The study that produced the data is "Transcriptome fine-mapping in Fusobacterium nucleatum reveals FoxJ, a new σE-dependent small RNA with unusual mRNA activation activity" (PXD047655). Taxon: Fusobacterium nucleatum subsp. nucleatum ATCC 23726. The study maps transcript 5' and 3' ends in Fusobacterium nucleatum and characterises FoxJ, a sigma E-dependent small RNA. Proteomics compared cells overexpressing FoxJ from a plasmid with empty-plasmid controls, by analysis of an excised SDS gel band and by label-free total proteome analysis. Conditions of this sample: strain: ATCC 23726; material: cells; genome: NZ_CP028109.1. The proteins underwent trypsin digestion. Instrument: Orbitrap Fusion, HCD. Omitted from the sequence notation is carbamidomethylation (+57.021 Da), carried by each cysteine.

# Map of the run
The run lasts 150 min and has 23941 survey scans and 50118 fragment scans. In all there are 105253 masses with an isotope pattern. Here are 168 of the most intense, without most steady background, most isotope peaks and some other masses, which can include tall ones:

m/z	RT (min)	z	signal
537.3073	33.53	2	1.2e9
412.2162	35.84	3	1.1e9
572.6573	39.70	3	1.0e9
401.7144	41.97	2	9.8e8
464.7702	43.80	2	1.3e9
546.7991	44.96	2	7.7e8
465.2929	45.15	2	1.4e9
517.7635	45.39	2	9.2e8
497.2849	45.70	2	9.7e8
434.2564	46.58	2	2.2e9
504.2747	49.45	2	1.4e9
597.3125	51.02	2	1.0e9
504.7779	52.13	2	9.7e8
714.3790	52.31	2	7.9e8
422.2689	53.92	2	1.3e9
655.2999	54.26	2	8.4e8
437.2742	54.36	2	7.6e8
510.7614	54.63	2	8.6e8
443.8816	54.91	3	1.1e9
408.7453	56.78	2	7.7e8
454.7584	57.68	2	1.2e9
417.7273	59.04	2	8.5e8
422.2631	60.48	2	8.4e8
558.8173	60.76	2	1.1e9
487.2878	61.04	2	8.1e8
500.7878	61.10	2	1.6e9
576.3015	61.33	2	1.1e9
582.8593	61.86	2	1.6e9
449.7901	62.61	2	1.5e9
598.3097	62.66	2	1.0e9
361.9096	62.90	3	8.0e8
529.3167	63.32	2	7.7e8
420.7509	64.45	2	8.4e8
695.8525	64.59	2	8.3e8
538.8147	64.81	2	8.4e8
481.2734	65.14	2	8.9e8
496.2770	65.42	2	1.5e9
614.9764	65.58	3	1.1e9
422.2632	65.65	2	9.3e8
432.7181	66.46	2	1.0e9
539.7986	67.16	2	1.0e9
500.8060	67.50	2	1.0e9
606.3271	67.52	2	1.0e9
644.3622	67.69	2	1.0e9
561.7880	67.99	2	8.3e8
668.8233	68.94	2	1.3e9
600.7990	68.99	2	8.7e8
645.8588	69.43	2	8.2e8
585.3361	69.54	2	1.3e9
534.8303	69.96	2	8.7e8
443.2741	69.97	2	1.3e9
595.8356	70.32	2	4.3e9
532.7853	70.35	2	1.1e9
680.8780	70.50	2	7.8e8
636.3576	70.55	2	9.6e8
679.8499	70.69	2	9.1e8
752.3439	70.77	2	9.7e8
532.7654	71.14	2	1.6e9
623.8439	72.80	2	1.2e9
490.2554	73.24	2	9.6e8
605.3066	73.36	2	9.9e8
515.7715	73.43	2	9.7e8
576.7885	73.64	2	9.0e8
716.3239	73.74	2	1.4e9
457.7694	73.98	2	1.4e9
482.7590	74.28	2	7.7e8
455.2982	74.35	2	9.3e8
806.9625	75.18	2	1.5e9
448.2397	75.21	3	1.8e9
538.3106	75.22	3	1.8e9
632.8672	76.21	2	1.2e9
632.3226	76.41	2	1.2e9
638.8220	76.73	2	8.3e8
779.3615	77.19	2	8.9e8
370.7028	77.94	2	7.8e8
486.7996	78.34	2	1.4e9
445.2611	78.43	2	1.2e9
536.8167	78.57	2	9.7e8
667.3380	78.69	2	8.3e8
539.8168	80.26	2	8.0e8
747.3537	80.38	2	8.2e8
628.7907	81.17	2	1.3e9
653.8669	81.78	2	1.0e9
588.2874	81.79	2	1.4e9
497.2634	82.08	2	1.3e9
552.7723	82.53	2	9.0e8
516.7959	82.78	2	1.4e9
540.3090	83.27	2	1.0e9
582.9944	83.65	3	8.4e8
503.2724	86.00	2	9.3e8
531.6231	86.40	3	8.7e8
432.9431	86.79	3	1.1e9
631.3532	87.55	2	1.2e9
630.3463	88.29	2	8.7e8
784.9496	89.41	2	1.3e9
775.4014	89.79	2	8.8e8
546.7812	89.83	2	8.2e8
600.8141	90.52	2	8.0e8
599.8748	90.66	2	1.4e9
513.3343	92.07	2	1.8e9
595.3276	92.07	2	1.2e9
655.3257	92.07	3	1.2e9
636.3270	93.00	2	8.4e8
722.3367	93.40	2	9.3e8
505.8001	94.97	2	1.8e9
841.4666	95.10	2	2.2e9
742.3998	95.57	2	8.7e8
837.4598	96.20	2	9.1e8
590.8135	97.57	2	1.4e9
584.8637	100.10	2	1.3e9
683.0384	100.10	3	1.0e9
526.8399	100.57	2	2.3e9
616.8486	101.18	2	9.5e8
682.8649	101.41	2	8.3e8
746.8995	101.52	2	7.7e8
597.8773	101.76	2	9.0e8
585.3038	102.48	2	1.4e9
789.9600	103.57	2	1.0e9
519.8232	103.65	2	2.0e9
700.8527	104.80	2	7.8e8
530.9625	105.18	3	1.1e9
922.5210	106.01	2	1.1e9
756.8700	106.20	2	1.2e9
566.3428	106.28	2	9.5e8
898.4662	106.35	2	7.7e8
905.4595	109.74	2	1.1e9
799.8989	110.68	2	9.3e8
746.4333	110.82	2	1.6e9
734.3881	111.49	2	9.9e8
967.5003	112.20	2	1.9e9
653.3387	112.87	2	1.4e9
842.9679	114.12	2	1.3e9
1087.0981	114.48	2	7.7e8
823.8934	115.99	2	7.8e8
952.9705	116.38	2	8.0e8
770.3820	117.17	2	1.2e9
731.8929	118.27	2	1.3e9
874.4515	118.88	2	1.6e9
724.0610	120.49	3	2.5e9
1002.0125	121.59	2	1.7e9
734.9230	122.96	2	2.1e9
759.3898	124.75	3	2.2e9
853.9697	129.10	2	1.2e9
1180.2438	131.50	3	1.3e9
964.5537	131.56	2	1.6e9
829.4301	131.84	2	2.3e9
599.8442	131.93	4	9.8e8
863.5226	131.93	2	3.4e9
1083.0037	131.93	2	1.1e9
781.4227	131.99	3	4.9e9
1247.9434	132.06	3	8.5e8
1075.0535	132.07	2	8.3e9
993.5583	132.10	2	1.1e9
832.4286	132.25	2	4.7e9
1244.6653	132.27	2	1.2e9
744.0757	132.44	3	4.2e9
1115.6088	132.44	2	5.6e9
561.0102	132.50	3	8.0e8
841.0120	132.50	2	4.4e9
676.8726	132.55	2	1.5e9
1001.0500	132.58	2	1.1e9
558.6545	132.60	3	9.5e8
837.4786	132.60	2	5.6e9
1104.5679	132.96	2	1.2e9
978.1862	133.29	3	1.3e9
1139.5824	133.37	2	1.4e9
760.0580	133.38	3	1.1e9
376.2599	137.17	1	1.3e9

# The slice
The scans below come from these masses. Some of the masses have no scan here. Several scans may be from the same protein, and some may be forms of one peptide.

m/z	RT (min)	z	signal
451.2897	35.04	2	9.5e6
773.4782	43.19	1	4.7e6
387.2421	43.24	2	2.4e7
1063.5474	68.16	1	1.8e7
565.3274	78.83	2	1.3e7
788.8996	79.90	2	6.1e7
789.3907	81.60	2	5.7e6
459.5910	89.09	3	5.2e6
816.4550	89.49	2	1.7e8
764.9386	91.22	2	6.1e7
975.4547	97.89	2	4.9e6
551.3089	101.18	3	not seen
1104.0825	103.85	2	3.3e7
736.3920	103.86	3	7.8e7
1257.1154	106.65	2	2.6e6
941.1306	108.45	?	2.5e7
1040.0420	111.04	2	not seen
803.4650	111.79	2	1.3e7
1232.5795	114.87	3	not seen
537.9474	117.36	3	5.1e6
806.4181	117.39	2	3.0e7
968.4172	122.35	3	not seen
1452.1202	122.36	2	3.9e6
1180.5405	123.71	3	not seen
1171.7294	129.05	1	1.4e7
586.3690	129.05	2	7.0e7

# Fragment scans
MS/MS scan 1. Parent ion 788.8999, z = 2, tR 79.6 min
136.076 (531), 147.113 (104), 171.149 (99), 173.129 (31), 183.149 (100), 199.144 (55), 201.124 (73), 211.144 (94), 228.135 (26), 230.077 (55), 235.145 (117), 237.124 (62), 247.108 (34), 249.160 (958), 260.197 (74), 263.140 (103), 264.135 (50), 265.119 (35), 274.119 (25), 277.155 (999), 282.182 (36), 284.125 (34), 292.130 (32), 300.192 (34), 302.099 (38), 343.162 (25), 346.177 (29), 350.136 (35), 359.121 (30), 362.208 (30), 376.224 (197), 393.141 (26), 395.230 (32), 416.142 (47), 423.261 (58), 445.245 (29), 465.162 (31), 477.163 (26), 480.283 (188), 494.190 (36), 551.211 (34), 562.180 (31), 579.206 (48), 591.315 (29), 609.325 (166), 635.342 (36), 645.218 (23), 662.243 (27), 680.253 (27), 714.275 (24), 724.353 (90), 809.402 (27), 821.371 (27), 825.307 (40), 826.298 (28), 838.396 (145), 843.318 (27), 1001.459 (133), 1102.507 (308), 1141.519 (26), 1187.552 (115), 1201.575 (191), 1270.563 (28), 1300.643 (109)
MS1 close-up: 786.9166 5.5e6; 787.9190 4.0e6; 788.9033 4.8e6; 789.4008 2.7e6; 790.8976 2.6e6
Peak annotations: 147.11 is y1 +K, 260.20 is y2 +I, 423.26 is y3 +Y, 480.28 is y4 +G, 609.33 is y5 +E, 724.35 is y6 +D, 838.40 is y7 +N, 1001.46 is y8 +Y, 1102.51 is y9 +T, 1201.58 is y10 +V, 1300.64 is y11 +V, 277.16 is b2 +IY, 376.22 is b3 +V, 591.32 is y5-H2O, 821.37 is y7-NH3, 249.16 is a2, 171.15 is internal VV-CO, 173.13 is internal VT-CO, 199.14 is internal VV, 201.12 is internal VT, 230.08 is internal ND, 235.15 is internal YV-CO, 237.12 is internal TY-CO, 247.11 is internal TY-H2O, 263.14 is internal YV, 265.12 is internal TY, 282.18 is internal VVT-H2O, 300.19 is internal VVT, 302.10 is internal DEG, 350.14 is internal EGY, 359.12 is internal NDE, 362.21 is internal YVV, 393.14 is internal YND, 416.14 is internal NDEG, 465.16 is internal DEGY, 494.19 is internal TYND, 136.08 is imm(Y)
Plausible peptides:
  IYVVTYNDEGYIK [0.99]
From: Peptidase S24-like protein (HMPREF0397_0467, D5RB82)

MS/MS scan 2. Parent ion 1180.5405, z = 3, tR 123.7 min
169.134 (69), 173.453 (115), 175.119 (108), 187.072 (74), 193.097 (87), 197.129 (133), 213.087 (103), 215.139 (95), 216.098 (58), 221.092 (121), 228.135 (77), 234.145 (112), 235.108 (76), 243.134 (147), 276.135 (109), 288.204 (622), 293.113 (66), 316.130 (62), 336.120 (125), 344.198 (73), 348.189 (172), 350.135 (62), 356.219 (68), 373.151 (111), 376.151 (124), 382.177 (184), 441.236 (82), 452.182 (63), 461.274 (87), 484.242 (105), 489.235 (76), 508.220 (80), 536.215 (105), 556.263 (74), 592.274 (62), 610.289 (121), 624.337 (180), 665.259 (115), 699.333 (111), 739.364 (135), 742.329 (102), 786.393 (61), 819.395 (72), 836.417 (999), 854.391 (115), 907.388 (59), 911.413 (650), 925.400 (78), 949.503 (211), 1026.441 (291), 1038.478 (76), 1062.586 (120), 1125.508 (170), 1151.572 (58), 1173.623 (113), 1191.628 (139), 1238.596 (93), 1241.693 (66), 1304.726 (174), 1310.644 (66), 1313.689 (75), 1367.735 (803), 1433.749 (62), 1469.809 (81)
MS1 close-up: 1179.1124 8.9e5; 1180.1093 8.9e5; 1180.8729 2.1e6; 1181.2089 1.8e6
Peak annotations: 234.15 is y2 +SK, 484.24 is y4 +SY, 699.33 is y6 +NT, 911.41 is y8 +PD, 1026.44 is y9 +D, 1125.51 is y10 +V, 1238.60 is y11 +L, 235.11 is b2 +SF, 382.18 is b3 +F, 610.29 is b5 +VE, 592.27 is b5-H2O, 441.24 is internal EPTL, 556.26 is internal PTLED
Plausible peptides:
  SFFVEITGNSMEPTLEDGEFALVDPDNTSYSK [0.90]
From: Peptidase S24-like protein (HMPREF0397_0467, D5RB82)

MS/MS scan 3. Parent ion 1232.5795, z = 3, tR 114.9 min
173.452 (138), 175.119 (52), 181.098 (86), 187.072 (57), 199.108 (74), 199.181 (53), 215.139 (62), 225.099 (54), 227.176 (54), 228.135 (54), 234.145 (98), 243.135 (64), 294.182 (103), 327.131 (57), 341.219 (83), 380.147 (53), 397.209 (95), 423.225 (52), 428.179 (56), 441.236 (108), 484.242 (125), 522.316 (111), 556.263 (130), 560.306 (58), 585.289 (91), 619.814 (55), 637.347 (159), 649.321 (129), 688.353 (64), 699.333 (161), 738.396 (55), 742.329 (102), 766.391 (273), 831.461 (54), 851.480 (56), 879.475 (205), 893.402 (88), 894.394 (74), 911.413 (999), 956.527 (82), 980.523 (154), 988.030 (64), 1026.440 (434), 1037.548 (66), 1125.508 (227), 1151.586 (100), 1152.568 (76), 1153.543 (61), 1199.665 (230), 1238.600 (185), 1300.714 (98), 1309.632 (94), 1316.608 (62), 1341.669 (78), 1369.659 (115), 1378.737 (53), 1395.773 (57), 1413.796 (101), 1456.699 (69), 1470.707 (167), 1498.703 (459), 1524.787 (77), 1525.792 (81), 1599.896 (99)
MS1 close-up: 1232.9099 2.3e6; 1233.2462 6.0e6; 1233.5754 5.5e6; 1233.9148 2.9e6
Against scan 2, the neutral mass is about 156.12 Da heavier. Recurring here: that scan's y2, y4, y6, y8, y9 and y10. Shifted by that mass: scan 2's b5 to 766.39 (b6 here).
Peak annotations: 234.15 is y2 +SK, 397.21 is y3 +Y, 199.11 is y3^2, 484.24 is y4 +S, 585.29 is y5 +T, 699.33 is y6 +N, 911.41 is y8 +PD, 1026.44 is y9 +D, 1125.51 is y10 +V, 1309.63 is y12 +AL, 1456.70 is y13 +F, 637.35 is b5, 766.39 is b6 +E, 879.48 is b7 +I, 980.52 is b8 +T, 1037.55 is b9 +G, 1151.59 is b10 +N, 619.81 is b11^2 +S, 1369.66 is b12 +M, 1498.70 is b13 +E, 893.40 is y8-H2O, 894.39 is y8-NH3, 738.40 is a6, 851.48 is a7, 1341.67 is a12, 1470.71 is a13, 187.07 is internal GE, 215.14 is internal IT, 243.14 is internal EI, 327.13 is internal PDN, 428.18 is internal PDNT, 441.24 is internal EPTL, 556.26 is internal PTLED
Plausible peptides:
  RSFFVEITGNSMEPTLEDGEFALVDPDNTSYSK [0.99]
From: Peptidase S24-like protein (HMPREF0397_0467, D5RB82)

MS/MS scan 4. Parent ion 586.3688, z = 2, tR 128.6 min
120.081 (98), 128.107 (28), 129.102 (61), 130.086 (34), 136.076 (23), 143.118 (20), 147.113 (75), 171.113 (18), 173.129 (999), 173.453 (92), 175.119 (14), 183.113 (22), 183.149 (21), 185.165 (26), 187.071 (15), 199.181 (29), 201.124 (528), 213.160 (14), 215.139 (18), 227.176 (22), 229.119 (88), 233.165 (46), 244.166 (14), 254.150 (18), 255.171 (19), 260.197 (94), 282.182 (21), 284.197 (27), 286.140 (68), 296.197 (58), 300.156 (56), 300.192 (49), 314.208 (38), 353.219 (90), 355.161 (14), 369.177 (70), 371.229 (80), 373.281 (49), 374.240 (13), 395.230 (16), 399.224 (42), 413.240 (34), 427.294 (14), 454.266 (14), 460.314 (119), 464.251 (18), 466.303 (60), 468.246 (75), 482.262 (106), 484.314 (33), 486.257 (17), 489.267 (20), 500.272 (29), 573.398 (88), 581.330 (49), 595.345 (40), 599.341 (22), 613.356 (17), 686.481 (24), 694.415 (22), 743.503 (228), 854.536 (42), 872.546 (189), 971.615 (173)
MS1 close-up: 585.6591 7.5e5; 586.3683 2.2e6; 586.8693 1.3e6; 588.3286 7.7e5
Peak annotations: 147.11 is y1 +K, 260.20 is y2 +I, 373.28 is y3 +I, 460.31 is y4 +S, 573.40 is y5 +L, 686.48 is y6 +I, 743.50 is y7 +G, 872.55 is y8 +E, 971.62 is y9 +V, 201.12 is b2 +SI, 300.19 is b3 +V, 486.26 is b5 +EG, 599.34 is b6 +I, 129.10 is y1-H2O, 130.09 is y1-NH3, 854.54 is y8-H2O, 183.11 is b2-H2O, 282.18 is b3-H2O, 468.25 is b5-H2O, 581.33 is b6-H2O, 694.42 is b7-H2O, 173.13 is a2, 143.12 is internal GI-CO, 171.11 is internal GI, 185.17 is internal IV-CO, 187.07 is internal EG, 199.18 is internal IL-CO, 213.16 is internal IV, 227.18 is internal IL, 229.12 is internal VE, 284.20 is internal GIL, 286.14 is internal VEG, 296.20 is internal ILS-H2O, 300.16 is internal EGI, 314.21 is internal ILS, 371.23 is internal GILS, 399.22 is internal IVEG, 413.24 is internal EGIL, 427.29 is internal ILSI
Plausible peptides:
  SIVEGILSIIK [0.99]
From: adenosylhomocysteine nucleosidase (mtnN, D5RA59)

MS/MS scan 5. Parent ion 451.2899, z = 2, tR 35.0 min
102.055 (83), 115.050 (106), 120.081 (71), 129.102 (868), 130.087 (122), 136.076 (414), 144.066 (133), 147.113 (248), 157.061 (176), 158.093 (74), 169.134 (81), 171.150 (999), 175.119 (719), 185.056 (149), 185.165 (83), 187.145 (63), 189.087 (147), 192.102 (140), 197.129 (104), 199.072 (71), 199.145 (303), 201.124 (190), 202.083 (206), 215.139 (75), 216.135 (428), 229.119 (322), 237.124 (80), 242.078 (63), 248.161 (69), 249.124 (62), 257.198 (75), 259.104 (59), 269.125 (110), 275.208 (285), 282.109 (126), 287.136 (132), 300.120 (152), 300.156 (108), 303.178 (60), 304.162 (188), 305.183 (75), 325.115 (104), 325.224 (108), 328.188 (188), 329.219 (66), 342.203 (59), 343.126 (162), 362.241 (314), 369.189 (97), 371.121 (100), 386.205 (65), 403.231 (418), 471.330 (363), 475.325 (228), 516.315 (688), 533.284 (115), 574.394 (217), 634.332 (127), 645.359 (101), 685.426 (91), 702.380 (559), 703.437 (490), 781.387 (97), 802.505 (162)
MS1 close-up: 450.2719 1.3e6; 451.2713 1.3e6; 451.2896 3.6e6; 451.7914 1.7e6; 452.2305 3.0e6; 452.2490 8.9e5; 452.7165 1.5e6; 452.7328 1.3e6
Peak annotations: 147.11 is y1 +K, 275.21 is y2 +K, 362.24 is y3 +S, 475.33 is y4 +I, 574.39 is y5 +V, 703.44 is y6 +E, 802.51 is y7 +V, 199.15 is b2 +VV, 328.19 is b3 +E, 129.10 is y1-H2O, 130.09 is y1-NH3, 257.20 is y2-H2O, 685.43 is y6-H2O, 171.15 is a2, 329.22 is internal ISK, 342.20 is internal EVI, 102.06 is imm(E)
Plausible peptides:
  VVEVISKK [0.99]
From: Peptidase S24-like protein (HMPREF0397_0467, D5RB82)
Another precursor seems to contribute: SNGELVER, charge 2, m/z 452.23; its peaks: 175.12 is y1, 202.08 is b2, 259.10 is b3, 304.16 is y2, 403.23 is y3, 516.32 is y4, 645.36 is y5, 702.38 is y6

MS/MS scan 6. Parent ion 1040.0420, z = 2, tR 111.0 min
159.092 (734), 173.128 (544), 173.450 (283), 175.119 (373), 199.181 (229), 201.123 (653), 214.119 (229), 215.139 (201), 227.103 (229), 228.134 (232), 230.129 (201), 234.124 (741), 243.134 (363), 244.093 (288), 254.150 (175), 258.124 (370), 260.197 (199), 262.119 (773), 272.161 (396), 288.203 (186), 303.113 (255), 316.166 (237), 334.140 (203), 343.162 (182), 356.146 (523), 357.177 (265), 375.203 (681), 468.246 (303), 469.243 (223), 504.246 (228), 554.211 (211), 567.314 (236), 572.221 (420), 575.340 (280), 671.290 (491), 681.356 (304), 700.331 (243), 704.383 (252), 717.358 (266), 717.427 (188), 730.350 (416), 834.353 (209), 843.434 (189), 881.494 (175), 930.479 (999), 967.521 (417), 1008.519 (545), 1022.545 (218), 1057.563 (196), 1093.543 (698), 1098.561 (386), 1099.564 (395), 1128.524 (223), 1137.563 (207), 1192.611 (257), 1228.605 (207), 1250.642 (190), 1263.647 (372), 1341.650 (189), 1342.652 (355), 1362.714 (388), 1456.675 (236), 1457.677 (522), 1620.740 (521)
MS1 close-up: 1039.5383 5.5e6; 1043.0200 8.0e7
Peak annotations: 260.20 is y2 +LK, 575.34 is y5 +SEV, 704.38 is y6 +E, 930.48 is y8 +PE, 1093.54 is y9 +Y, 1192.61 is y10 +V, 1263.65 is y11 +A, 1362.71 is y12 +V, 262.12 is b2 +NF, 375.20 is b3 +I, 504.25 is b4 +E, 717.36 is b6 +NV, 700.33 is b6-NH3, 234.12 is a2, 343.16 is internal ENV, 356.15 is internal PEE, 357.18 is internal IEN, 572.22 is internal PEESE, 671.29 is internal PEESEV
Plausible peptides:
  NFIENVVAVYPEESEVLK [0.99]
From: Peptidase S24-like protein (HMPREF0397_0467, D5RB82)
Another precursor seems to contribute: TVAWYDNEMSYTSQLIR, charge 2, m/z 1038.99; its peaks: 175.12 is y1, 201.12 is b2, 272.16 is b3, 288.20 is y2, 717.43 is y6, 967.52 is y8, 1098.56 is y9, 1341.65 is y11, 1456.68 is y12

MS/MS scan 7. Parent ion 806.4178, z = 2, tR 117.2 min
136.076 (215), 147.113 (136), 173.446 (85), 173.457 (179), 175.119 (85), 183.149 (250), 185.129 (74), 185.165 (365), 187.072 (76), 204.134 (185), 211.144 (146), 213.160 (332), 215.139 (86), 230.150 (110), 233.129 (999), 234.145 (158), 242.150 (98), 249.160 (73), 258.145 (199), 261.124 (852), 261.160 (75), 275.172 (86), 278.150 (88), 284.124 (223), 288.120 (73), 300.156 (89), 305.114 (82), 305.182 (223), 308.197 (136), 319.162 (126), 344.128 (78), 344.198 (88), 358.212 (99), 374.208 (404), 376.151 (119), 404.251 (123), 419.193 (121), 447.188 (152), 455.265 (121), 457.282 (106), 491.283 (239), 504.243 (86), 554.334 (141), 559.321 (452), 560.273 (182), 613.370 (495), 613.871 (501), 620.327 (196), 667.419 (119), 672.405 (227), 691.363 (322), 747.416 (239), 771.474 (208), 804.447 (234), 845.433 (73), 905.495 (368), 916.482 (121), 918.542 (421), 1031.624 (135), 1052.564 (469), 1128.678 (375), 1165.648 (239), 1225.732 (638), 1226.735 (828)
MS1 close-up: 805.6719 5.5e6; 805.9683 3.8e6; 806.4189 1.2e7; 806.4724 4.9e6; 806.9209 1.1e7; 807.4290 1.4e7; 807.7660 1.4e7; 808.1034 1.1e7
Peak annotations: 147.11 is y1 +K, 234.15 is y2 +S, 305.18 is y3 +A, 404.25 is y4 +V, 491.28 is y5 +S, 620.33 is y6 +E, 691.36 is y7 +A, 804.45 is y8 +L, 905.50 is y9 +T, 1052.56 is y10 +F, 1165.65 is y11 +L, 187.07 is b2 +AD, 284.12 is b3 +P, 447.19 is b4 +Y, 560.27 is b5 +L, 419.19 is a4, 288.12 is internal AES, 374.21 is internal PYL, 376.15 is internal DPY, 136.08 is imm(Y)
Plausible peptides:
  ADPYLFTLAESVASK [0.99]
From: adenosylhomocysteine nucleosidase (mtnN, D5RA59)
Another precursor seems to contribute: SGIQPPIFVIPSLSR, charge 2, m/z 805.97; its peaks: 175.12 is y1, 258.15 is b3, 559.32 is y5, 672.41 is y6, 771.47 is y7, 918.54 is y8, 1031.62 is y9, 1128.68 is y10, 1225.73 is y11

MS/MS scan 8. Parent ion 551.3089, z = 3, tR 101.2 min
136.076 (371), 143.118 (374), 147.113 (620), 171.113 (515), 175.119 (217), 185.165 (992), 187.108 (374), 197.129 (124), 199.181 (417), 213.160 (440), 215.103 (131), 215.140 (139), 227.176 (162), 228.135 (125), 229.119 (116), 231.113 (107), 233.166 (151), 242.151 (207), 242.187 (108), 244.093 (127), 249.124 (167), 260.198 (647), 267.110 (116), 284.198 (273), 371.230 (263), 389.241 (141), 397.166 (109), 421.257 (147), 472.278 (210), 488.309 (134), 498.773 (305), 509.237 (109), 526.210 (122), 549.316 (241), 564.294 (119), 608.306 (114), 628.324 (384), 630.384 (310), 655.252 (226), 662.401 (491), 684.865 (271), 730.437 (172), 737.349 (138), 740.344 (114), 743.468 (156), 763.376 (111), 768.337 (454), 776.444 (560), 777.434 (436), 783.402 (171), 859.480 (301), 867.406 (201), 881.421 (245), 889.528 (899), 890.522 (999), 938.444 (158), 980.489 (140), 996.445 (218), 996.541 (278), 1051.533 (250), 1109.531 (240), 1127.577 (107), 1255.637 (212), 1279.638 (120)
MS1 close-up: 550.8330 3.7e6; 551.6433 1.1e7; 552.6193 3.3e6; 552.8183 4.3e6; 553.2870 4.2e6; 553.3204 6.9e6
Peak annotations: 147.11 is y1 +K, 260.20 is y2 +L, 389.24 is y3 +E, 488.31 is y4 +V, 730.44 is y6 +EI, 859.48 is y7 +E, 996.54 is y8 +H, 498.77 is y8^2, 1127.58 is y9 +M, 564.29 is y9^2, 1255.64 is y11 +GA, 628.32 is y11^2, 684.87 is y12^2 +I, 171.11 is b2 +IG, 284.20 is b3 +I, 1051.53 is b10, 242.19 is y2-H2O, 371.23 is y3-H2O, 143.12 is a2, 242.15 is internal IGA, 397.17 is internal GAMH, 509.24 is internal HEEI
Plausible peptides:
  IGIIGAMHEEIVELK [0.99]
From: adenosylhomocysteine nucleosidase (mtnN, D5RA59)

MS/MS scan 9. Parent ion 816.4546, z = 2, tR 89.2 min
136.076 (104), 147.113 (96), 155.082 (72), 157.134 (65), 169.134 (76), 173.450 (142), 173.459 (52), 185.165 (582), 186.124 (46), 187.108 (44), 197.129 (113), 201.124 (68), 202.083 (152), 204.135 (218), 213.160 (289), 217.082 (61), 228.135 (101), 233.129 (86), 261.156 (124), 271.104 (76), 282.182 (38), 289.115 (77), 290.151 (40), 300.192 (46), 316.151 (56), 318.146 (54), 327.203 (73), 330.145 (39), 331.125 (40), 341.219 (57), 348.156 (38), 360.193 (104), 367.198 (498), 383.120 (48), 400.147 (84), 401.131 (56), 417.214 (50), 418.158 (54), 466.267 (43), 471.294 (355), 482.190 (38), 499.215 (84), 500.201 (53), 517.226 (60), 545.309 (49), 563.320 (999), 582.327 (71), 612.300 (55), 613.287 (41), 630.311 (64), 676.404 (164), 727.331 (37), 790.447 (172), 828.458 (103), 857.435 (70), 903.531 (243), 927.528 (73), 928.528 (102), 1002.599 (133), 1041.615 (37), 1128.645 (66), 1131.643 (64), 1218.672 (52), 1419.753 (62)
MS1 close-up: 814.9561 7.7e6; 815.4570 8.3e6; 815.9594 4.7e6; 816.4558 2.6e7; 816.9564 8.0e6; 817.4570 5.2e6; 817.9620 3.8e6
Peak annotations: 147.11 is y1 +K, 204.14 is y2 +G, 367.20 is y3 +Y, 466.27 is y4 +V, 563.32 is y5 +P, 676.40 is y6 +L, 790.45 is y7 +N, 903.53 is y8 +L, 1002.60 is y9 +V, 1131.64 is y10 +E, 1218.67 is y11 +S, 1419.75 is y13 +SN, 213.16 is b2 +IV, 300.19 is b3 +S, 630.31 is b6 +NSE, 186.12 is y2-H2O, 187.11 is y2-NH3, 282.18 is b3-H2O, 612.30 is b6-H2O, 613.29 is b6-NH3, 185.17 is a2, 169.13 is internal PV-CO, 197.13 is internal PV, 202.08 is internal SN, 217.08 is internal SE, 228.14 is internal LN, 271.10 is internal SNS-H2O, 289.12 is internal SNS, 316.15 is internal SEV, 327.20 is internal VLN, 331.13 is internal NSE, 341.22 is internal LNL, 360.19 is internal PVY, 417.21 is internal PVYG, 418.16 is internal SNSE, 136.08 is imm(Y)
Plausible peptides:
  IVSNSEVLNLPVYGK [0.99]
From: Peptidase S24-like protein (HMPREF0397_0467, D5RB82)

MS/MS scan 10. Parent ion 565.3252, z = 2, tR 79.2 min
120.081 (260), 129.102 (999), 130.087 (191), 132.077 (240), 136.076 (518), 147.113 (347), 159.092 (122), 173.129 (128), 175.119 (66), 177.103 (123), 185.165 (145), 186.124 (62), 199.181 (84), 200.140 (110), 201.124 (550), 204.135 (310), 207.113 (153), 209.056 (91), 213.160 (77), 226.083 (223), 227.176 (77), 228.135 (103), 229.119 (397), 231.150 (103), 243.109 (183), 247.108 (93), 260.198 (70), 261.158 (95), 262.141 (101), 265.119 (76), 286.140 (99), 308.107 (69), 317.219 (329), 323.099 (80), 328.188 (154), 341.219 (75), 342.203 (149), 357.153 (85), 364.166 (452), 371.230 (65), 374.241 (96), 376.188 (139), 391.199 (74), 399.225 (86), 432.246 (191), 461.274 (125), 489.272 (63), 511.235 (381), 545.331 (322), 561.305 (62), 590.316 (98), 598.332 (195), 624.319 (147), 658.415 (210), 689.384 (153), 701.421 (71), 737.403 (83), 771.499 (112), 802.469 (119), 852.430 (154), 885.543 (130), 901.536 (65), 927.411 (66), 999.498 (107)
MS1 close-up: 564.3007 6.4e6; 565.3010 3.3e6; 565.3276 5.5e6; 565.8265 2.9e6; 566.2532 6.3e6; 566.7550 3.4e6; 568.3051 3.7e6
Peak annotations: 147.11 is y1 +K, 204.14 is y2 +G, 317.22 is y3 +I, 374.24 is y4 +G, 461.27 is y5 +S, 590.32 is y6 +E, 689.38 is y7 +V, 802.47 is y8 +L, 901.54 is y9 +V, 229.12 is b2 +DI, 328.19 is b3 +V, 129.10 is y1-H2O, 130.09 is y1-NH3, 186.12 is y2-H2O, 201.12 is a2, 228.14 is internal GIG, 342.20 is internal LVE
Plausible peptides:
  DIVLVESGIGK [0.99]
From: adenosylhomocysteine nucleosidase (mtnN, D5RA59)
Another precursor seems to contribute: KFDIIFCGK, charge 2, m/z 564.30; its peaks: 364.17 is y3, 391.20 is b3, 511.24 is y4, 624.32 is y5, 737.40 is y6, 852.43 is y7, 999.50 is y8

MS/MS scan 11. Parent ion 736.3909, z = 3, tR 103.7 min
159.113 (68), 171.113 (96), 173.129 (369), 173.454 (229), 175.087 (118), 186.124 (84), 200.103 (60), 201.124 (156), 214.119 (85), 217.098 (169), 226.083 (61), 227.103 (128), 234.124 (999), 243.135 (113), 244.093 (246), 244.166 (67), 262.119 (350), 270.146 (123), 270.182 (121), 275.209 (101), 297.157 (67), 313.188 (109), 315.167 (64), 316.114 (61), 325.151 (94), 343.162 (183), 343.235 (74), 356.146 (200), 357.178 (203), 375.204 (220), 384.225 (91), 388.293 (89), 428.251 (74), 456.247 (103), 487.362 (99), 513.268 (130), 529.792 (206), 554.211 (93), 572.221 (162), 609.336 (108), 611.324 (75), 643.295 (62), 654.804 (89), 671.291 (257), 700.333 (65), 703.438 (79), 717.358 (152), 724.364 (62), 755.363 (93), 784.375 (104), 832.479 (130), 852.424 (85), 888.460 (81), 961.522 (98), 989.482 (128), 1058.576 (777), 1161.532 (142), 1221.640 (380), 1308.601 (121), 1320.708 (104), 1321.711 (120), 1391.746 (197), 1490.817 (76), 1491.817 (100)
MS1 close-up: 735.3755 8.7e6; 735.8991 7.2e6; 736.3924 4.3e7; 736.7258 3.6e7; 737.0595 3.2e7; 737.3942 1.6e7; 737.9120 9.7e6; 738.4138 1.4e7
Compared with scan 6, this peptide measures about 128.08 Da heavier. Shared peaks include scan 6's b2, b3 and b6. Moved by the same mass: that scan's y5 to 703.44 (y6 here), y6 to 832.48 (y7 here), y8 to 1058.58 (y9 here), y9 to 1221.64 (y10 here), y10 to 1320.71 (y11 here).
Peak annotations: 275.21 is y2 +KK, 388.29 is y3 +L, 487.36 is y4 +V, 703.44 is y6 +SE, 832.48 is y7 +E, 961.52 is y8 +E, 1058.58 is y9 +P, 529.79 is y9^2, 1221.64 is y10 +Y, 611.32 is y10^2, 1320.71 is y11 +V, 1391.75 is y12 +A, 1490.82 is y13 +V, 262.12 is b2 +NF, 375.20 is b3 +I, 717.36 is b6 +ENV, 700.33 is b6-NH3, 234.12 is a2, 171.11 is internal VA, 186.12 is internal NV-CO, 214.12 is internal NV, 226.08 is internal EN-H2O, 227.10 is internal PE, 243.14 is internal IE, 244.09 is internal EN, 270.18 is internal VVA, 313.19 is internal NVV, 325.15 is internal ENV-H2O, 343.16 is internal ENV, 356.15 is internal PEE, 357.18 is internal IEN, 384.23 is internal NVVA, 456.25 is internal IENV, 572.22 is internal PEESE, 671.29 is internal PEESEV, 1321.71 is y11 isotope, 1491.82 is y13 isotope
Plausible peptides:
  NFIENVVAVYPEESEVLKK [0.99]
From: Peptidase S24-like protein (HMPREF0397_0467, D5RB82)

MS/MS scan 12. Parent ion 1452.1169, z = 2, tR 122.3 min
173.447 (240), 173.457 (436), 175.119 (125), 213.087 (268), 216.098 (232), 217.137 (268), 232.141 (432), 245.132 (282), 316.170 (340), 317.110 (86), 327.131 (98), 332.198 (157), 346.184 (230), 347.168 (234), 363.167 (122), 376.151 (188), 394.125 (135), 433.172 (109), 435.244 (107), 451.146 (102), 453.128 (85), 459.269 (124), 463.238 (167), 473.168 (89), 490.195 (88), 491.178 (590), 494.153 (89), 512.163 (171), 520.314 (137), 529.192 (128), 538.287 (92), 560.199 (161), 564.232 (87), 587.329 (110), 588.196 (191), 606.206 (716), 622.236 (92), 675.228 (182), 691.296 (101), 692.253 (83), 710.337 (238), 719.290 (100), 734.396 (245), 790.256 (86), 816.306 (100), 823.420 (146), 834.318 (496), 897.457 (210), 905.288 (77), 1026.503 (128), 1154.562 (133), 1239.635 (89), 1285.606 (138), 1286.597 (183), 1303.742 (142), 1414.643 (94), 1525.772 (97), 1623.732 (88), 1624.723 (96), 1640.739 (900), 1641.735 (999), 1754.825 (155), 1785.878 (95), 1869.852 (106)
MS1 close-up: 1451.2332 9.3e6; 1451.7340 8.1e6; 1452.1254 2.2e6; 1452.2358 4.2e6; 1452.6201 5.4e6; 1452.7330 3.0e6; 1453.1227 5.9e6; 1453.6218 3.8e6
Peak annotations: 175.12 is y1 +R, 232.14 is y2 +G, 346.18 is y3 +N, 459.27 is y4 +I, 587.33 is y5 +Q, 734.40 is y6 +F, 897.46 is y7 +Y, 1026.50 is y8 +E, 1154.56 is y9 +Q, 1285.61 is y10 +M, 1414.64 is y11 +E, 1640.74 is y13 +PE, 317.11 is b3 +SDN, 529.19 is b5 +PD, 692.25 is b6 +Y, 512.16 is b5-NH3, 675.23 is b6-NH3, 790.26 is b7-NH3, 905.29 is b8-NH3, 327.13 is internal DNP, 376.15 is internal PDY, 394.13 is internal DYD, 490.20 is internal NPDY, 491.18 is internal PDYD, 606.21 is internal PDYDD, 719.29 is internal PDYDDI, 1641.74 is y13 isotope
Plausible peptides:
  SDNPDYDDIDIPEEMQEYFQINGR [0.99]
From: Peptidase S24-like protein (HMPREF0397_0467, D5RB82)

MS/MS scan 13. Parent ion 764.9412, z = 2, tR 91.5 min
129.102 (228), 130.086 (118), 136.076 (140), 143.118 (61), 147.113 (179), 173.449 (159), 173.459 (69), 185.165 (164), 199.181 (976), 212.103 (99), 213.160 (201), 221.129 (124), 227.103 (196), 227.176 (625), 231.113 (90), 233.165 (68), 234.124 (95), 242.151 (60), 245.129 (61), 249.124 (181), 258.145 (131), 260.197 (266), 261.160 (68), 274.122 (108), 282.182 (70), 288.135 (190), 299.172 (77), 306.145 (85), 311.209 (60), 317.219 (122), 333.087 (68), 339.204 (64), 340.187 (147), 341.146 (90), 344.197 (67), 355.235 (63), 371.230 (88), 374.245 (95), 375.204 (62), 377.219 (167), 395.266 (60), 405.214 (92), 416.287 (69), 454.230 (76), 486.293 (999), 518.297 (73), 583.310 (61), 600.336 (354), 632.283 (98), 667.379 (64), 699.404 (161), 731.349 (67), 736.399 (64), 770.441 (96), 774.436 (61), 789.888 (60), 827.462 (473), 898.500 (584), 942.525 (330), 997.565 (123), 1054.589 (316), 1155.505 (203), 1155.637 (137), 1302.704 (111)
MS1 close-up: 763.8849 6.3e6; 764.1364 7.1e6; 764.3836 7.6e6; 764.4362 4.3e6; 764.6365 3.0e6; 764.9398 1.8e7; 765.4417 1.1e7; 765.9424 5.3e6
Peak annotations: 147.11 is y1 +K, 260.20 is y2 +I, 486.29 is y4 +PE, 600.34 is y5 +N, 699.40 is y6 +V, 770.44 is y7 +A, 827.46 is y8 +G, 898.50 is y9 +A, 997.57 is y10 +V, 1054.59 is y11 +G, 1155.64 is y12 +T, 1302.70 is y13 +F, 227.18 is b2 +II, 374.25 is b3 +F, 129.10 is y1-H2O, 130.09 is y1-NH3, 371.23 is y3-H2O, 583.31 is y5-NH3, 199.18 is a2, 212.10 is internal NP, 221.13 is internal FT-CO, 227.10 is internal PE, 231.11 is internal FT-H2O, 233.17 is internal IF-CO, 249.12 is internal FT, 258.15 is internal TGV, 261.16 is internal IF, 288.14 is internal FTG-H2O, 299.17 is internal VAGA, 306.15 is internal FTG, 340.19 is internal PEI, 341.15 is internal NPE, 405.21 is internal FTGV, 454.23 is internal NPEI
Plausible peptides:
  IIFTGVAGAVNPEIK [0.99]
From: adenosylhomocysteine nucleosidase (mtnN, D5RA59)

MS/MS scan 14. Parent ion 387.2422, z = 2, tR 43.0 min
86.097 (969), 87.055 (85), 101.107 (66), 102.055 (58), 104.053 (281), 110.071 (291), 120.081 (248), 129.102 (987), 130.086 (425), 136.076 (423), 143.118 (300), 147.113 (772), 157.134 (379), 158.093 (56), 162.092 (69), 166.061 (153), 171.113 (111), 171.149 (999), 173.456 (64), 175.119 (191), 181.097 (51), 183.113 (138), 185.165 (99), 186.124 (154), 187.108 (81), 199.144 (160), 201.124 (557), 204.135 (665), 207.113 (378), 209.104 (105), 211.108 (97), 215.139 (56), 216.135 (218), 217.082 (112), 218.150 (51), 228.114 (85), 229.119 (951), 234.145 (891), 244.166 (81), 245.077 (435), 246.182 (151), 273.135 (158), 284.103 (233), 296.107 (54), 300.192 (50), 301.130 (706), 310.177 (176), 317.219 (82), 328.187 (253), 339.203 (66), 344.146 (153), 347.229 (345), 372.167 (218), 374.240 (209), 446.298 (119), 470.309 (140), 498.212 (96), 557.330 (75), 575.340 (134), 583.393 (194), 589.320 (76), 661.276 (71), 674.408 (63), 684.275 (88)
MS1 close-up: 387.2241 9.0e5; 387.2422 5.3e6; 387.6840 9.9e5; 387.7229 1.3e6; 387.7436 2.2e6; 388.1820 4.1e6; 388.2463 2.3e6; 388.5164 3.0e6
Compared with scan 5, this peptide measures about 128.10 Da lighter. Recurring here: scan 5's b2, b3 and y1. Moved by the same mass: that scan's y3 to 234.15 (y2 here), y4 to 347.23 (y3 here), y5 to 446.30 (y4 here), y6 to 575.34 (y5 here), y7 to 674.41 (y6 here).
Peak annotations: 147.11 is y1 +K, 234.15 is y2 +S, 347.23 is y3 +I, 446.30 is y4 +V, 575.34 is y5 +E, 674.41 is y6 +V, 199.14 is b2 +VV, 328.19 is b3 +E, 129.10 is y1-H2O, 130.09 is y1-NH3, 216.14 is y2-H2O, 215.14 is y4-NH3^2, 557.33 is y5-H2O, 310.18 is b3-H2O, 171.15 is a2, 300.19 is a3, 86.10 is imm(L/I), 101.11 is imm(K), 102.06 is imm(E)
Plausible peptides:
  VVEVISK [0.99]
From: Peptidase S24-like protein (HMPREF0397_0467, D5RB82)

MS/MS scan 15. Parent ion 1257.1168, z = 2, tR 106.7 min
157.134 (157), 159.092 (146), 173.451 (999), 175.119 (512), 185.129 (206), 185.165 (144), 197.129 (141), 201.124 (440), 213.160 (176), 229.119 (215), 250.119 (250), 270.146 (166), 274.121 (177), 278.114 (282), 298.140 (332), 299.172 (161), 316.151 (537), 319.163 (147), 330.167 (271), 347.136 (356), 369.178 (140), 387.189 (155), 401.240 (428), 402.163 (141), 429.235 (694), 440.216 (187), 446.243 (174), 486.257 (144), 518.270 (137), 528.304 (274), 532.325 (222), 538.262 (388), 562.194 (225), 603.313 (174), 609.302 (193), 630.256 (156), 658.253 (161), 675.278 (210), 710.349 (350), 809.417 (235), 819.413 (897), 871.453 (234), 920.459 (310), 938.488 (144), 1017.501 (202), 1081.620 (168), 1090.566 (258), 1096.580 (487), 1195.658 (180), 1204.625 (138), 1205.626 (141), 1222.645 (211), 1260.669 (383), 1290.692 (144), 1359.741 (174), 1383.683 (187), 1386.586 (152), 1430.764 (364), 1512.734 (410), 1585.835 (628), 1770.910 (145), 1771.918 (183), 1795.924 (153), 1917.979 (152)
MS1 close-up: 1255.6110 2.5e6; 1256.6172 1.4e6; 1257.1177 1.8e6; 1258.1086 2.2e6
Peak annotations: 538.26 is y5, 609.30 is y6 +A, 710.35 is y7 +T, 809.42 is y8 +V, 1386.59 is y13, 201.12 is b2 +VT, 316.15 is b3 +D, 429.24 is b4 +I, 528.30 is b5 +V, 298.14 is b3-H2O, 401.24 is a4, 330.17 is internal TDI, 387.19 is internal IGTD
Plausible peptides:
  VTDIVIGTDLVESDMDVTAGGNYK at M+1 [0.90]
From: adenosylhomocysteine nucleosidase (mtnN, D5RA59)

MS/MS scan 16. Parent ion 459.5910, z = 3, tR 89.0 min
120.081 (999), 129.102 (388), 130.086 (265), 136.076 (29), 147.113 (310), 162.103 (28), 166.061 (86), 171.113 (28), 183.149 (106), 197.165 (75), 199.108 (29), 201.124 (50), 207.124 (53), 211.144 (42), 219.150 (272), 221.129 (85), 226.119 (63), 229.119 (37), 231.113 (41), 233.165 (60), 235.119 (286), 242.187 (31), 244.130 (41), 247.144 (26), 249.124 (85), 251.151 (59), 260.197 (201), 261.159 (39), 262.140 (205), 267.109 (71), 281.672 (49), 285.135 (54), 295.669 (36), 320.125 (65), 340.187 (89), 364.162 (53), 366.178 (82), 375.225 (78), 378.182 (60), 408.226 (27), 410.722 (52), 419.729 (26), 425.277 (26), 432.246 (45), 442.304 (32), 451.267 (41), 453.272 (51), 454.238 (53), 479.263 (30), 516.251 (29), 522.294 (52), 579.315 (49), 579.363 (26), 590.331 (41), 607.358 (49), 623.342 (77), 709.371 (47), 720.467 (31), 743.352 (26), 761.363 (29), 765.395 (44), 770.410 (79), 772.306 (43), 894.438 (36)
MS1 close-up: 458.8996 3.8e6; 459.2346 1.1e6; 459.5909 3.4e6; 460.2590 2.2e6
Peak annotations: 147.11 is y1 +K, 262.14 is y2 +D, 375.23 is y3 +I, 522.29 is y4 +F, 623.34 is y5 +T, 770.41 is y6 +F, 454.24 is y7^2 +H, 242.19 is b2 +KI, 607.36 is b5 +DLH, 129.10 is y1-H2O, 130.09 is y1-NH3, 244.13 is y2-H2O, 340.19 is b3-NH3, 453.27 is b4-NH3, 590.33 is b5-NH3, 295.67 is b5-NH3^2, 419.73 is b7-NH3^2, 579.36 is a5, 201.12 is internal ID-CO, 221.13 is internal FT-CO, 229.12 is internal ID, 231.11 is internal FT-H2O, 233.17 is internal FI-CO, 249.12 is internal FT, 251.15 is internal LH, 261.16 is internal FI, 285.14 is internal HF, 366.18 is internal DLH, 479.26 is internal IDLH, 120.08 is imm(F)
Plausible peptides:
  KIDLHFTFIDK [0.99]
From: Peptidase S24-like protein (HMPREF0397_0467, D5RB82)
Another precursor seems to contribute: FVPHEWFGDLK, charge 3, m/z 458.90; its peaks: 247.14 is b2, 260.20 is y2, 432.25 is y4, 579.32 is y5, 765.40 is y6, 894.44 is y7

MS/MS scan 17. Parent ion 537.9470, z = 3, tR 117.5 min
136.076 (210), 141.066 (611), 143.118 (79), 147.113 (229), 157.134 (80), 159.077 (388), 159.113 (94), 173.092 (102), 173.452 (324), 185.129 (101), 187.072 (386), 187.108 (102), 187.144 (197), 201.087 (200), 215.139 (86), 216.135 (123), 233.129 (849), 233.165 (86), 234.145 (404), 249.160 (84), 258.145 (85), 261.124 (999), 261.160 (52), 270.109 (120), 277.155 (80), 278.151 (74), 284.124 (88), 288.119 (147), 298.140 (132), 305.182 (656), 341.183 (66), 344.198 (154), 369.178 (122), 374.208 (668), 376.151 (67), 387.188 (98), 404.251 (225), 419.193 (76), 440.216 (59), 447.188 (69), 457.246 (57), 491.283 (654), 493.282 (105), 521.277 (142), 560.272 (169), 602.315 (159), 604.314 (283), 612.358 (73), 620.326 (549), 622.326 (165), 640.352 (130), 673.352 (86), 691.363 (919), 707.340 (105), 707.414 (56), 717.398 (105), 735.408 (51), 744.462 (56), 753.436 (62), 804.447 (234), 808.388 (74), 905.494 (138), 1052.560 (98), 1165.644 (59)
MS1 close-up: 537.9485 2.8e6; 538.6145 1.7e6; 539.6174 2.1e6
The same neutral mass as scan 7, in a different charge state and at about the same time. Recurring here: scan 7's y4, y5, y6, y7, y8, y9, y10 and y11.
Peak annotations: 147.11 is y1 +K, 234.15 is y2 +S, 305.18 is y3 +A, 404.25 is y4 +V, 491.28 is y5 +S, 620.33 is y6 +E, 691.36 is y7 +A, 804.45 is y8 +L, 905.49 is y9 +T, 1052.56 is y10 +F, 1165.64 is y11 +L, 187.07 is b2 +AD, 284.12 is b3 +P, 447.19 is b4 +Y, 560.27 is b5 +L, 707.34 is b6 +F, 808.39 is b7 +T, 216.14 is y2-H2O, 602.32 is y6-H2O, 673.35 is y7-H2O, 159.08 is a2, 419.19 is a4, 157.13 is internal LA-CO, 159.11 is internal SV-CO, 173.09 is internal AE-CO, 185.13 is internal LA, 187.11 is internal SV, 187.14 is internal TL-CO, 201.09 is internal AE, 215.14 is internal TL, 233.13 is internal PY-CO, 233.17 is internal LF-CO, 249.16 is internal YL-CO, 258.15 is internal SVA, 261.12 is internal PY, 261.16 is internal LF, 270.11 is internal AES-H2O, 277.16 is internal YL, 288.12 is internal AES, 374.21 is internal PYL, 376.15 is internal DPY, 387.19 is internal AESV, 521.28 is internal PYLF, 622.33 is internal PYLFT, 735.41 is internal PYLFTL, 136.08 is imm(Y)
Plausible peptides:
  ADPYLFTLAESVASK [0.99]
From: adenosylhomocysteine nucleosidase (mtnN, D5RA59)

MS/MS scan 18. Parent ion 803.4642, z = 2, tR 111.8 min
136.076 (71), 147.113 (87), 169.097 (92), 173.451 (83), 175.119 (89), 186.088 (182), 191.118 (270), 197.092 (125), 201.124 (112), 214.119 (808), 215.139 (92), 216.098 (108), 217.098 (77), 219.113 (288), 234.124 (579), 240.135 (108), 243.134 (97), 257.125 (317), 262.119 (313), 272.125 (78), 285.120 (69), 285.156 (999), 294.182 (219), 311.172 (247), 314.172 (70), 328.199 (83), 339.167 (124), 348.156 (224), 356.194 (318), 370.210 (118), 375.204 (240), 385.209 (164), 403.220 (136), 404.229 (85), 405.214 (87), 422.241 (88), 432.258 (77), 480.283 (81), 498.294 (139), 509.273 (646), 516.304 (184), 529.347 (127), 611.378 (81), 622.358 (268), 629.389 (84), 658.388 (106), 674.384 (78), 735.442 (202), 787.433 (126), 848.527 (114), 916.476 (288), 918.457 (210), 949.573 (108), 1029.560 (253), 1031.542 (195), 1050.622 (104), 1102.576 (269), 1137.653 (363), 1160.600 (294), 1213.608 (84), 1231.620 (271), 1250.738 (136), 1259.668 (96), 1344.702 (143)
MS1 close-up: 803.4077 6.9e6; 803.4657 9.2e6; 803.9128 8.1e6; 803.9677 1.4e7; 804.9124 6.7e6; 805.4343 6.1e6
Peak annotations: 147.11 is y1 +K, 294.18 is y2 +F, 422.24 is y3 +Q, 509.27 is y4 +S, 622.36 is y5 +I, 735.44 is y6 +L, 848.53 is y7 +L, 949.57 is y8 +T, 1050.62 is y9 +T, 1137.65 is y10 +S, 1250.74 is y11 +I, 214.12 is b2 +VN, 285.16 is b3 +A, 356.19 is b4 +A, 404.23 is y3-H2O, 405.21 is y3-NH3, 197.09 is b2-NH3, 339.17 is b4-NH3, 328.20 is a4, 257.13 is internal NAA, 370.21 is internal NAAI, 403.22 is internal ISTT
Plausible peptides:
  VNAAISTTLLISQFK [0.99]
From: adenosylhomocysteine nucleosidase (mtnN, D5RA59)
Another precursor seems to contribute: NFLEALDELEREK, charge 2, m/z 803.41; its peaks: 262.12 is b2, 375.20 is b3, 432.26 is y3, 674.38 is y5, 918.46 is y7, 1031.54 is y8, 1102.58 is y9, 1231.62 is y10, 1344.70 is y11

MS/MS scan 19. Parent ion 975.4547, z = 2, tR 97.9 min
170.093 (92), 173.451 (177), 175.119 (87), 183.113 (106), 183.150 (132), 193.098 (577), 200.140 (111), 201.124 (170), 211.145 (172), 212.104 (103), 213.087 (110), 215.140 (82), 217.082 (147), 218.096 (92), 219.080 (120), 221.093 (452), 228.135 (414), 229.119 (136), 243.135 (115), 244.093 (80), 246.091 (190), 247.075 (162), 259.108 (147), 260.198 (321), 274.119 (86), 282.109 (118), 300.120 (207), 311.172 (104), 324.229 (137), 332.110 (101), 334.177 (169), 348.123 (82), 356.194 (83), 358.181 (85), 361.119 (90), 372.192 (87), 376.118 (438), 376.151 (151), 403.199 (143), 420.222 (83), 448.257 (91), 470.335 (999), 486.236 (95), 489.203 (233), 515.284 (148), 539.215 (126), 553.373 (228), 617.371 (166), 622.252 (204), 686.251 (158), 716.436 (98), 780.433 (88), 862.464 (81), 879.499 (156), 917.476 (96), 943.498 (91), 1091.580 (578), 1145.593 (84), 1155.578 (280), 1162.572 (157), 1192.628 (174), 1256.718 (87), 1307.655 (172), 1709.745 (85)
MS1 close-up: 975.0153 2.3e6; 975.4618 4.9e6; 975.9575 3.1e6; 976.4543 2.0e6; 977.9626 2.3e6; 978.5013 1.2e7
Peak annotations: 260.20 is y2 +LK, 470.34 is y4 +PI, 617.37 is y5 +M[Oxidation], 780.43 is y6 +Y, 943.50 is y7 +Y, 1155.58 is y9 +PD, 221.09 is b2 +GY, 334.18 is b3 +L, 553.37 is y5-CH4SO, 716.44 is y6-CH4SO, 879.50 is y7-CH4SO, 1091.58 is y9-CH4SO, 1192.63 is y10-CH4SO, 1307.66 is y11-CH4SO, 193.10 is a2, 324.23 is internal PIL, 348.12 is internal MDT, 358.18 is internal M[Oxidation]PI, 361.12 is internal NMD, 376.15 is internal PDY, 539.22 is internal PDYY, 686.25 is internal PDYYM[Oxidation]
Plausible peptides:
  GYLNMDTPDYYM[Oxidation]PILK [0.99]
From: Peptidase S24-like protein (HMPREF0397_0467, D5RB82)

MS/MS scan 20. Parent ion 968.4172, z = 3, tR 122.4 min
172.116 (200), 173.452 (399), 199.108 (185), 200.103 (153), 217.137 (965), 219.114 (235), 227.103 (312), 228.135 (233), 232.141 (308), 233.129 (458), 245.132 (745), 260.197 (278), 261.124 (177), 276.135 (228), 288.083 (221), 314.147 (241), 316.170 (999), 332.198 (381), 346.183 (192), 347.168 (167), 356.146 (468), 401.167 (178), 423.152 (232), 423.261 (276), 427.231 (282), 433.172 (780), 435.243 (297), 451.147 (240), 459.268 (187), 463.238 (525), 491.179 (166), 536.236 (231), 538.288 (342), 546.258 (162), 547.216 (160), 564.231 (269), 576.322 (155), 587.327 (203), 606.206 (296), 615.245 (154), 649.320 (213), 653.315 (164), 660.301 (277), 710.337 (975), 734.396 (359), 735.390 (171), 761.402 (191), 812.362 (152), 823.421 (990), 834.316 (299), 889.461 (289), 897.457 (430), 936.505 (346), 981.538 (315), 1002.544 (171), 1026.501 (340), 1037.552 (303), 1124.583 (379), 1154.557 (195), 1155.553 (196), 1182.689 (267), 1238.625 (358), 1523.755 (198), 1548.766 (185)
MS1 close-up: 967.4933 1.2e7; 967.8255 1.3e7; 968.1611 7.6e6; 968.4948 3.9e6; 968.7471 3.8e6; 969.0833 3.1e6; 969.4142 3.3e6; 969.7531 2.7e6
The same neutral mass as scan 12, in a different charge state and at about the same time. The peaks in common include scan 12's y2, y3, y4, y5, y6, y7, y8 and y9.
Peak annotations: 232.14 is y2 +GR, 346.18 is y3 +N, 459.27 is y4 +I, 587.33 is y5 +Q, 734.40 is y6 +F, 897.46 is y7 +Y, 1026.50 is y8 +E, 1154.56 is y9 +Q, 812.36 is y13-NH3^2, 1155.55 is y9 isotope
Plausible peptides:
  SDNPDYDDIDIPEEMQEYFQINGR [0.90]
From: Peptidase S24-like protein (HMPREF0397_0467, D5RB82)

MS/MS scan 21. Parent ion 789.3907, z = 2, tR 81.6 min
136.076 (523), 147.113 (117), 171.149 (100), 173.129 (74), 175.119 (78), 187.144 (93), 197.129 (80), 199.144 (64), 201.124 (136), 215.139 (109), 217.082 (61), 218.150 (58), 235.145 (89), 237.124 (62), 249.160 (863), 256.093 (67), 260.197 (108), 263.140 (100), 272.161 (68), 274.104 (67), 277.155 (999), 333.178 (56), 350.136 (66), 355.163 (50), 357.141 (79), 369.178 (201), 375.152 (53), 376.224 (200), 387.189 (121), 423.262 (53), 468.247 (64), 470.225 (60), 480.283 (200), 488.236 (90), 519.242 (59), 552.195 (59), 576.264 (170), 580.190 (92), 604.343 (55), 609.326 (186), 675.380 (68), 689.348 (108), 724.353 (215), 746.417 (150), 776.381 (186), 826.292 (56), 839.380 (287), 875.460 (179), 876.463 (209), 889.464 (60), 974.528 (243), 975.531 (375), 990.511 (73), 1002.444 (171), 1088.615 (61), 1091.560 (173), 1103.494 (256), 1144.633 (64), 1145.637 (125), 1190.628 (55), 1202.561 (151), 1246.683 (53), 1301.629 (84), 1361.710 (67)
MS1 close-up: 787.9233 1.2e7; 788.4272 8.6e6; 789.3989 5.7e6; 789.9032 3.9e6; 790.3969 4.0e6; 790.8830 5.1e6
Compared with scan 1, the neutral mass is about 0.98 Da heavier. The peaks in common include that scan's b2, b3, y1, y2, y3, y4, y5 and y6. Shifted by that mass: that scan's y7 to 839.38, y8 to 1002.44, y9 to 1103.49, y10 to 1202.56, y11 to 1301.63.
Peak annotations: 147.11 is y1 +K, 260.20 is y2 +I, 423.26 is y3 +Y, 480.28 is y4 +G, 609.33 is y5 +E, 724.35 is y6 +D, 839.38 is y7 +N[Deamidated], 1002.44 is y8 +Y, 1103.49 is y9 +T, 1202.56 is y10 +V, 1301.63 is y11 +V, 277.16 is b2 +IY, 376.22 is b3 +V, 249.16 is a2, 171.15 is internal VV-CO, 173.13 is internal VT-CO, 199.14 is internal VV, 201.12 is internal VT, 235.15 is internal YV-CO, 263.14 is internal YV, 350.14 is internal EGY, 136.08 is imm(Y)
Plausible peptides:
  IYVVTYN[Deamidated]DEGYIK [0.99]
From: Peptidase S24-like protein (HMPREF0397_0467, D5RB82)

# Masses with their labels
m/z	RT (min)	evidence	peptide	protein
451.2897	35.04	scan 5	VVEVISKK	Peptidase S24-like protein (D5RB82)
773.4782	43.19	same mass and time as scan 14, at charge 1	VVEVISK	Peptidase S24-like protein (D5RB82)
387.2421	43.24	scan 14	VVEVISK	Peptidase S24-like protein (D5RB82)
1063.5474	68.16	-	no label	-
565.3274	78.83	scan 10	DIVLVESGIGK	mtnN
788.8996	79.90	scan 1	IYVVTYNDEGYIK	Peptidase S24-like protein (D5RB82)
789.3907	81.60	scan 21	IYVVTYN[Deamidated]DEGYIK	Peptidase S24-like protein (D5RB82)
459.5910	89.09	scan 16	KIDLHFTFIDK	Peptidase S24-like protein (D5RB82)
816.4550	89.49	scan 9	IVSNSEVLNLPVYGK	Peptidase S24-like protein (D5RB82)
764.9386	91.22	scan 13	IIFTGVAGAVNPEIK	mtnN
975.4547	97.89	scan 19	GYLNMDTPDYYM[Oxidation]PILK	Peptidase S24-like protein (D5RB82)
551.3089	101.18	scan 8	IGIIGAMHEEIVELK	mtnN
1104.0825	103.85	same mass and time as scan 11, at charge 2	NFIENVVAVYPEESEVLKK	Peptidase S24-like protein (D5RB82)
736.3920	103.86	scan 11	NFIENVVAVYPEESEVLKK	Peptidase S24-like protein (D5RB82)
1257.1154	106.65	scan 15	VTDIVIGTDLVESDMDVTAGGNYK at M+1	mtnN
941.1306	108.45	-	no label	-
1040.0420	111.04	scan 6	NFIENVVAVYPEESEVLK	Peptidase S24-like protein (D5RB82)
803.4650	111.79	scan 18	VNAAISTTLLISQFK	mtnN
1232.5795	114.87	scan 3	RSFFVEITGNSMEPTLEDGEFALVDPDNTSYSK	Peptidase S24-like protein (D5RB82)
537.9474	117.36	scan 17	ADPYLFTLAESVASK	mtnN
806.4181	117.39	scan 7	ADPYLFTLAESVASK	mtnN
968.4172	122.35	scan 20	SDNPDYDDIDIPEEMQEYFQINGR	Peptidase S24-like protein (D5RB82)
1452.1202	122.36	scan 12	SDNPDYDDIDIPEEMQEYFQINGR	Peptidase S24-like protein (D5RB82)
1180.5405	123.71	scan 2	SFFVEITGNSMEPTLEDGEFALVDPDNTSYSK	Peptidase S24-like protein (D5RB82)
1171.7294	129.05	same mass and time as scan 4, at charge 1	SIVEGILSIIK	mtnN
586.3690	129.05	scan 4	SIVEGILSIIK	mtnN

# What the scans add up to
- Scans 1, 2, 3, 5, 6, 9, 11, 12, 14, 16, 19, 20 and 21: 11 peptides of Peptidase S24-like protein (HMPREF0397_0467, D5RB82). These scans cover residues 24-34, 45-63, 82-96, 102-117, 123-155, 158-170 and 185-216 of its 219 residues.
- Scans 4, 7, 8, 10, 13, 15, 17 and 18: 7 peptides of adenosylhomocysteine nucleosidase (mtnN, D5RA59). These scans cover residues 3-17, 42-67, 71-109, 123-137 and 223-233 of its 233 residues.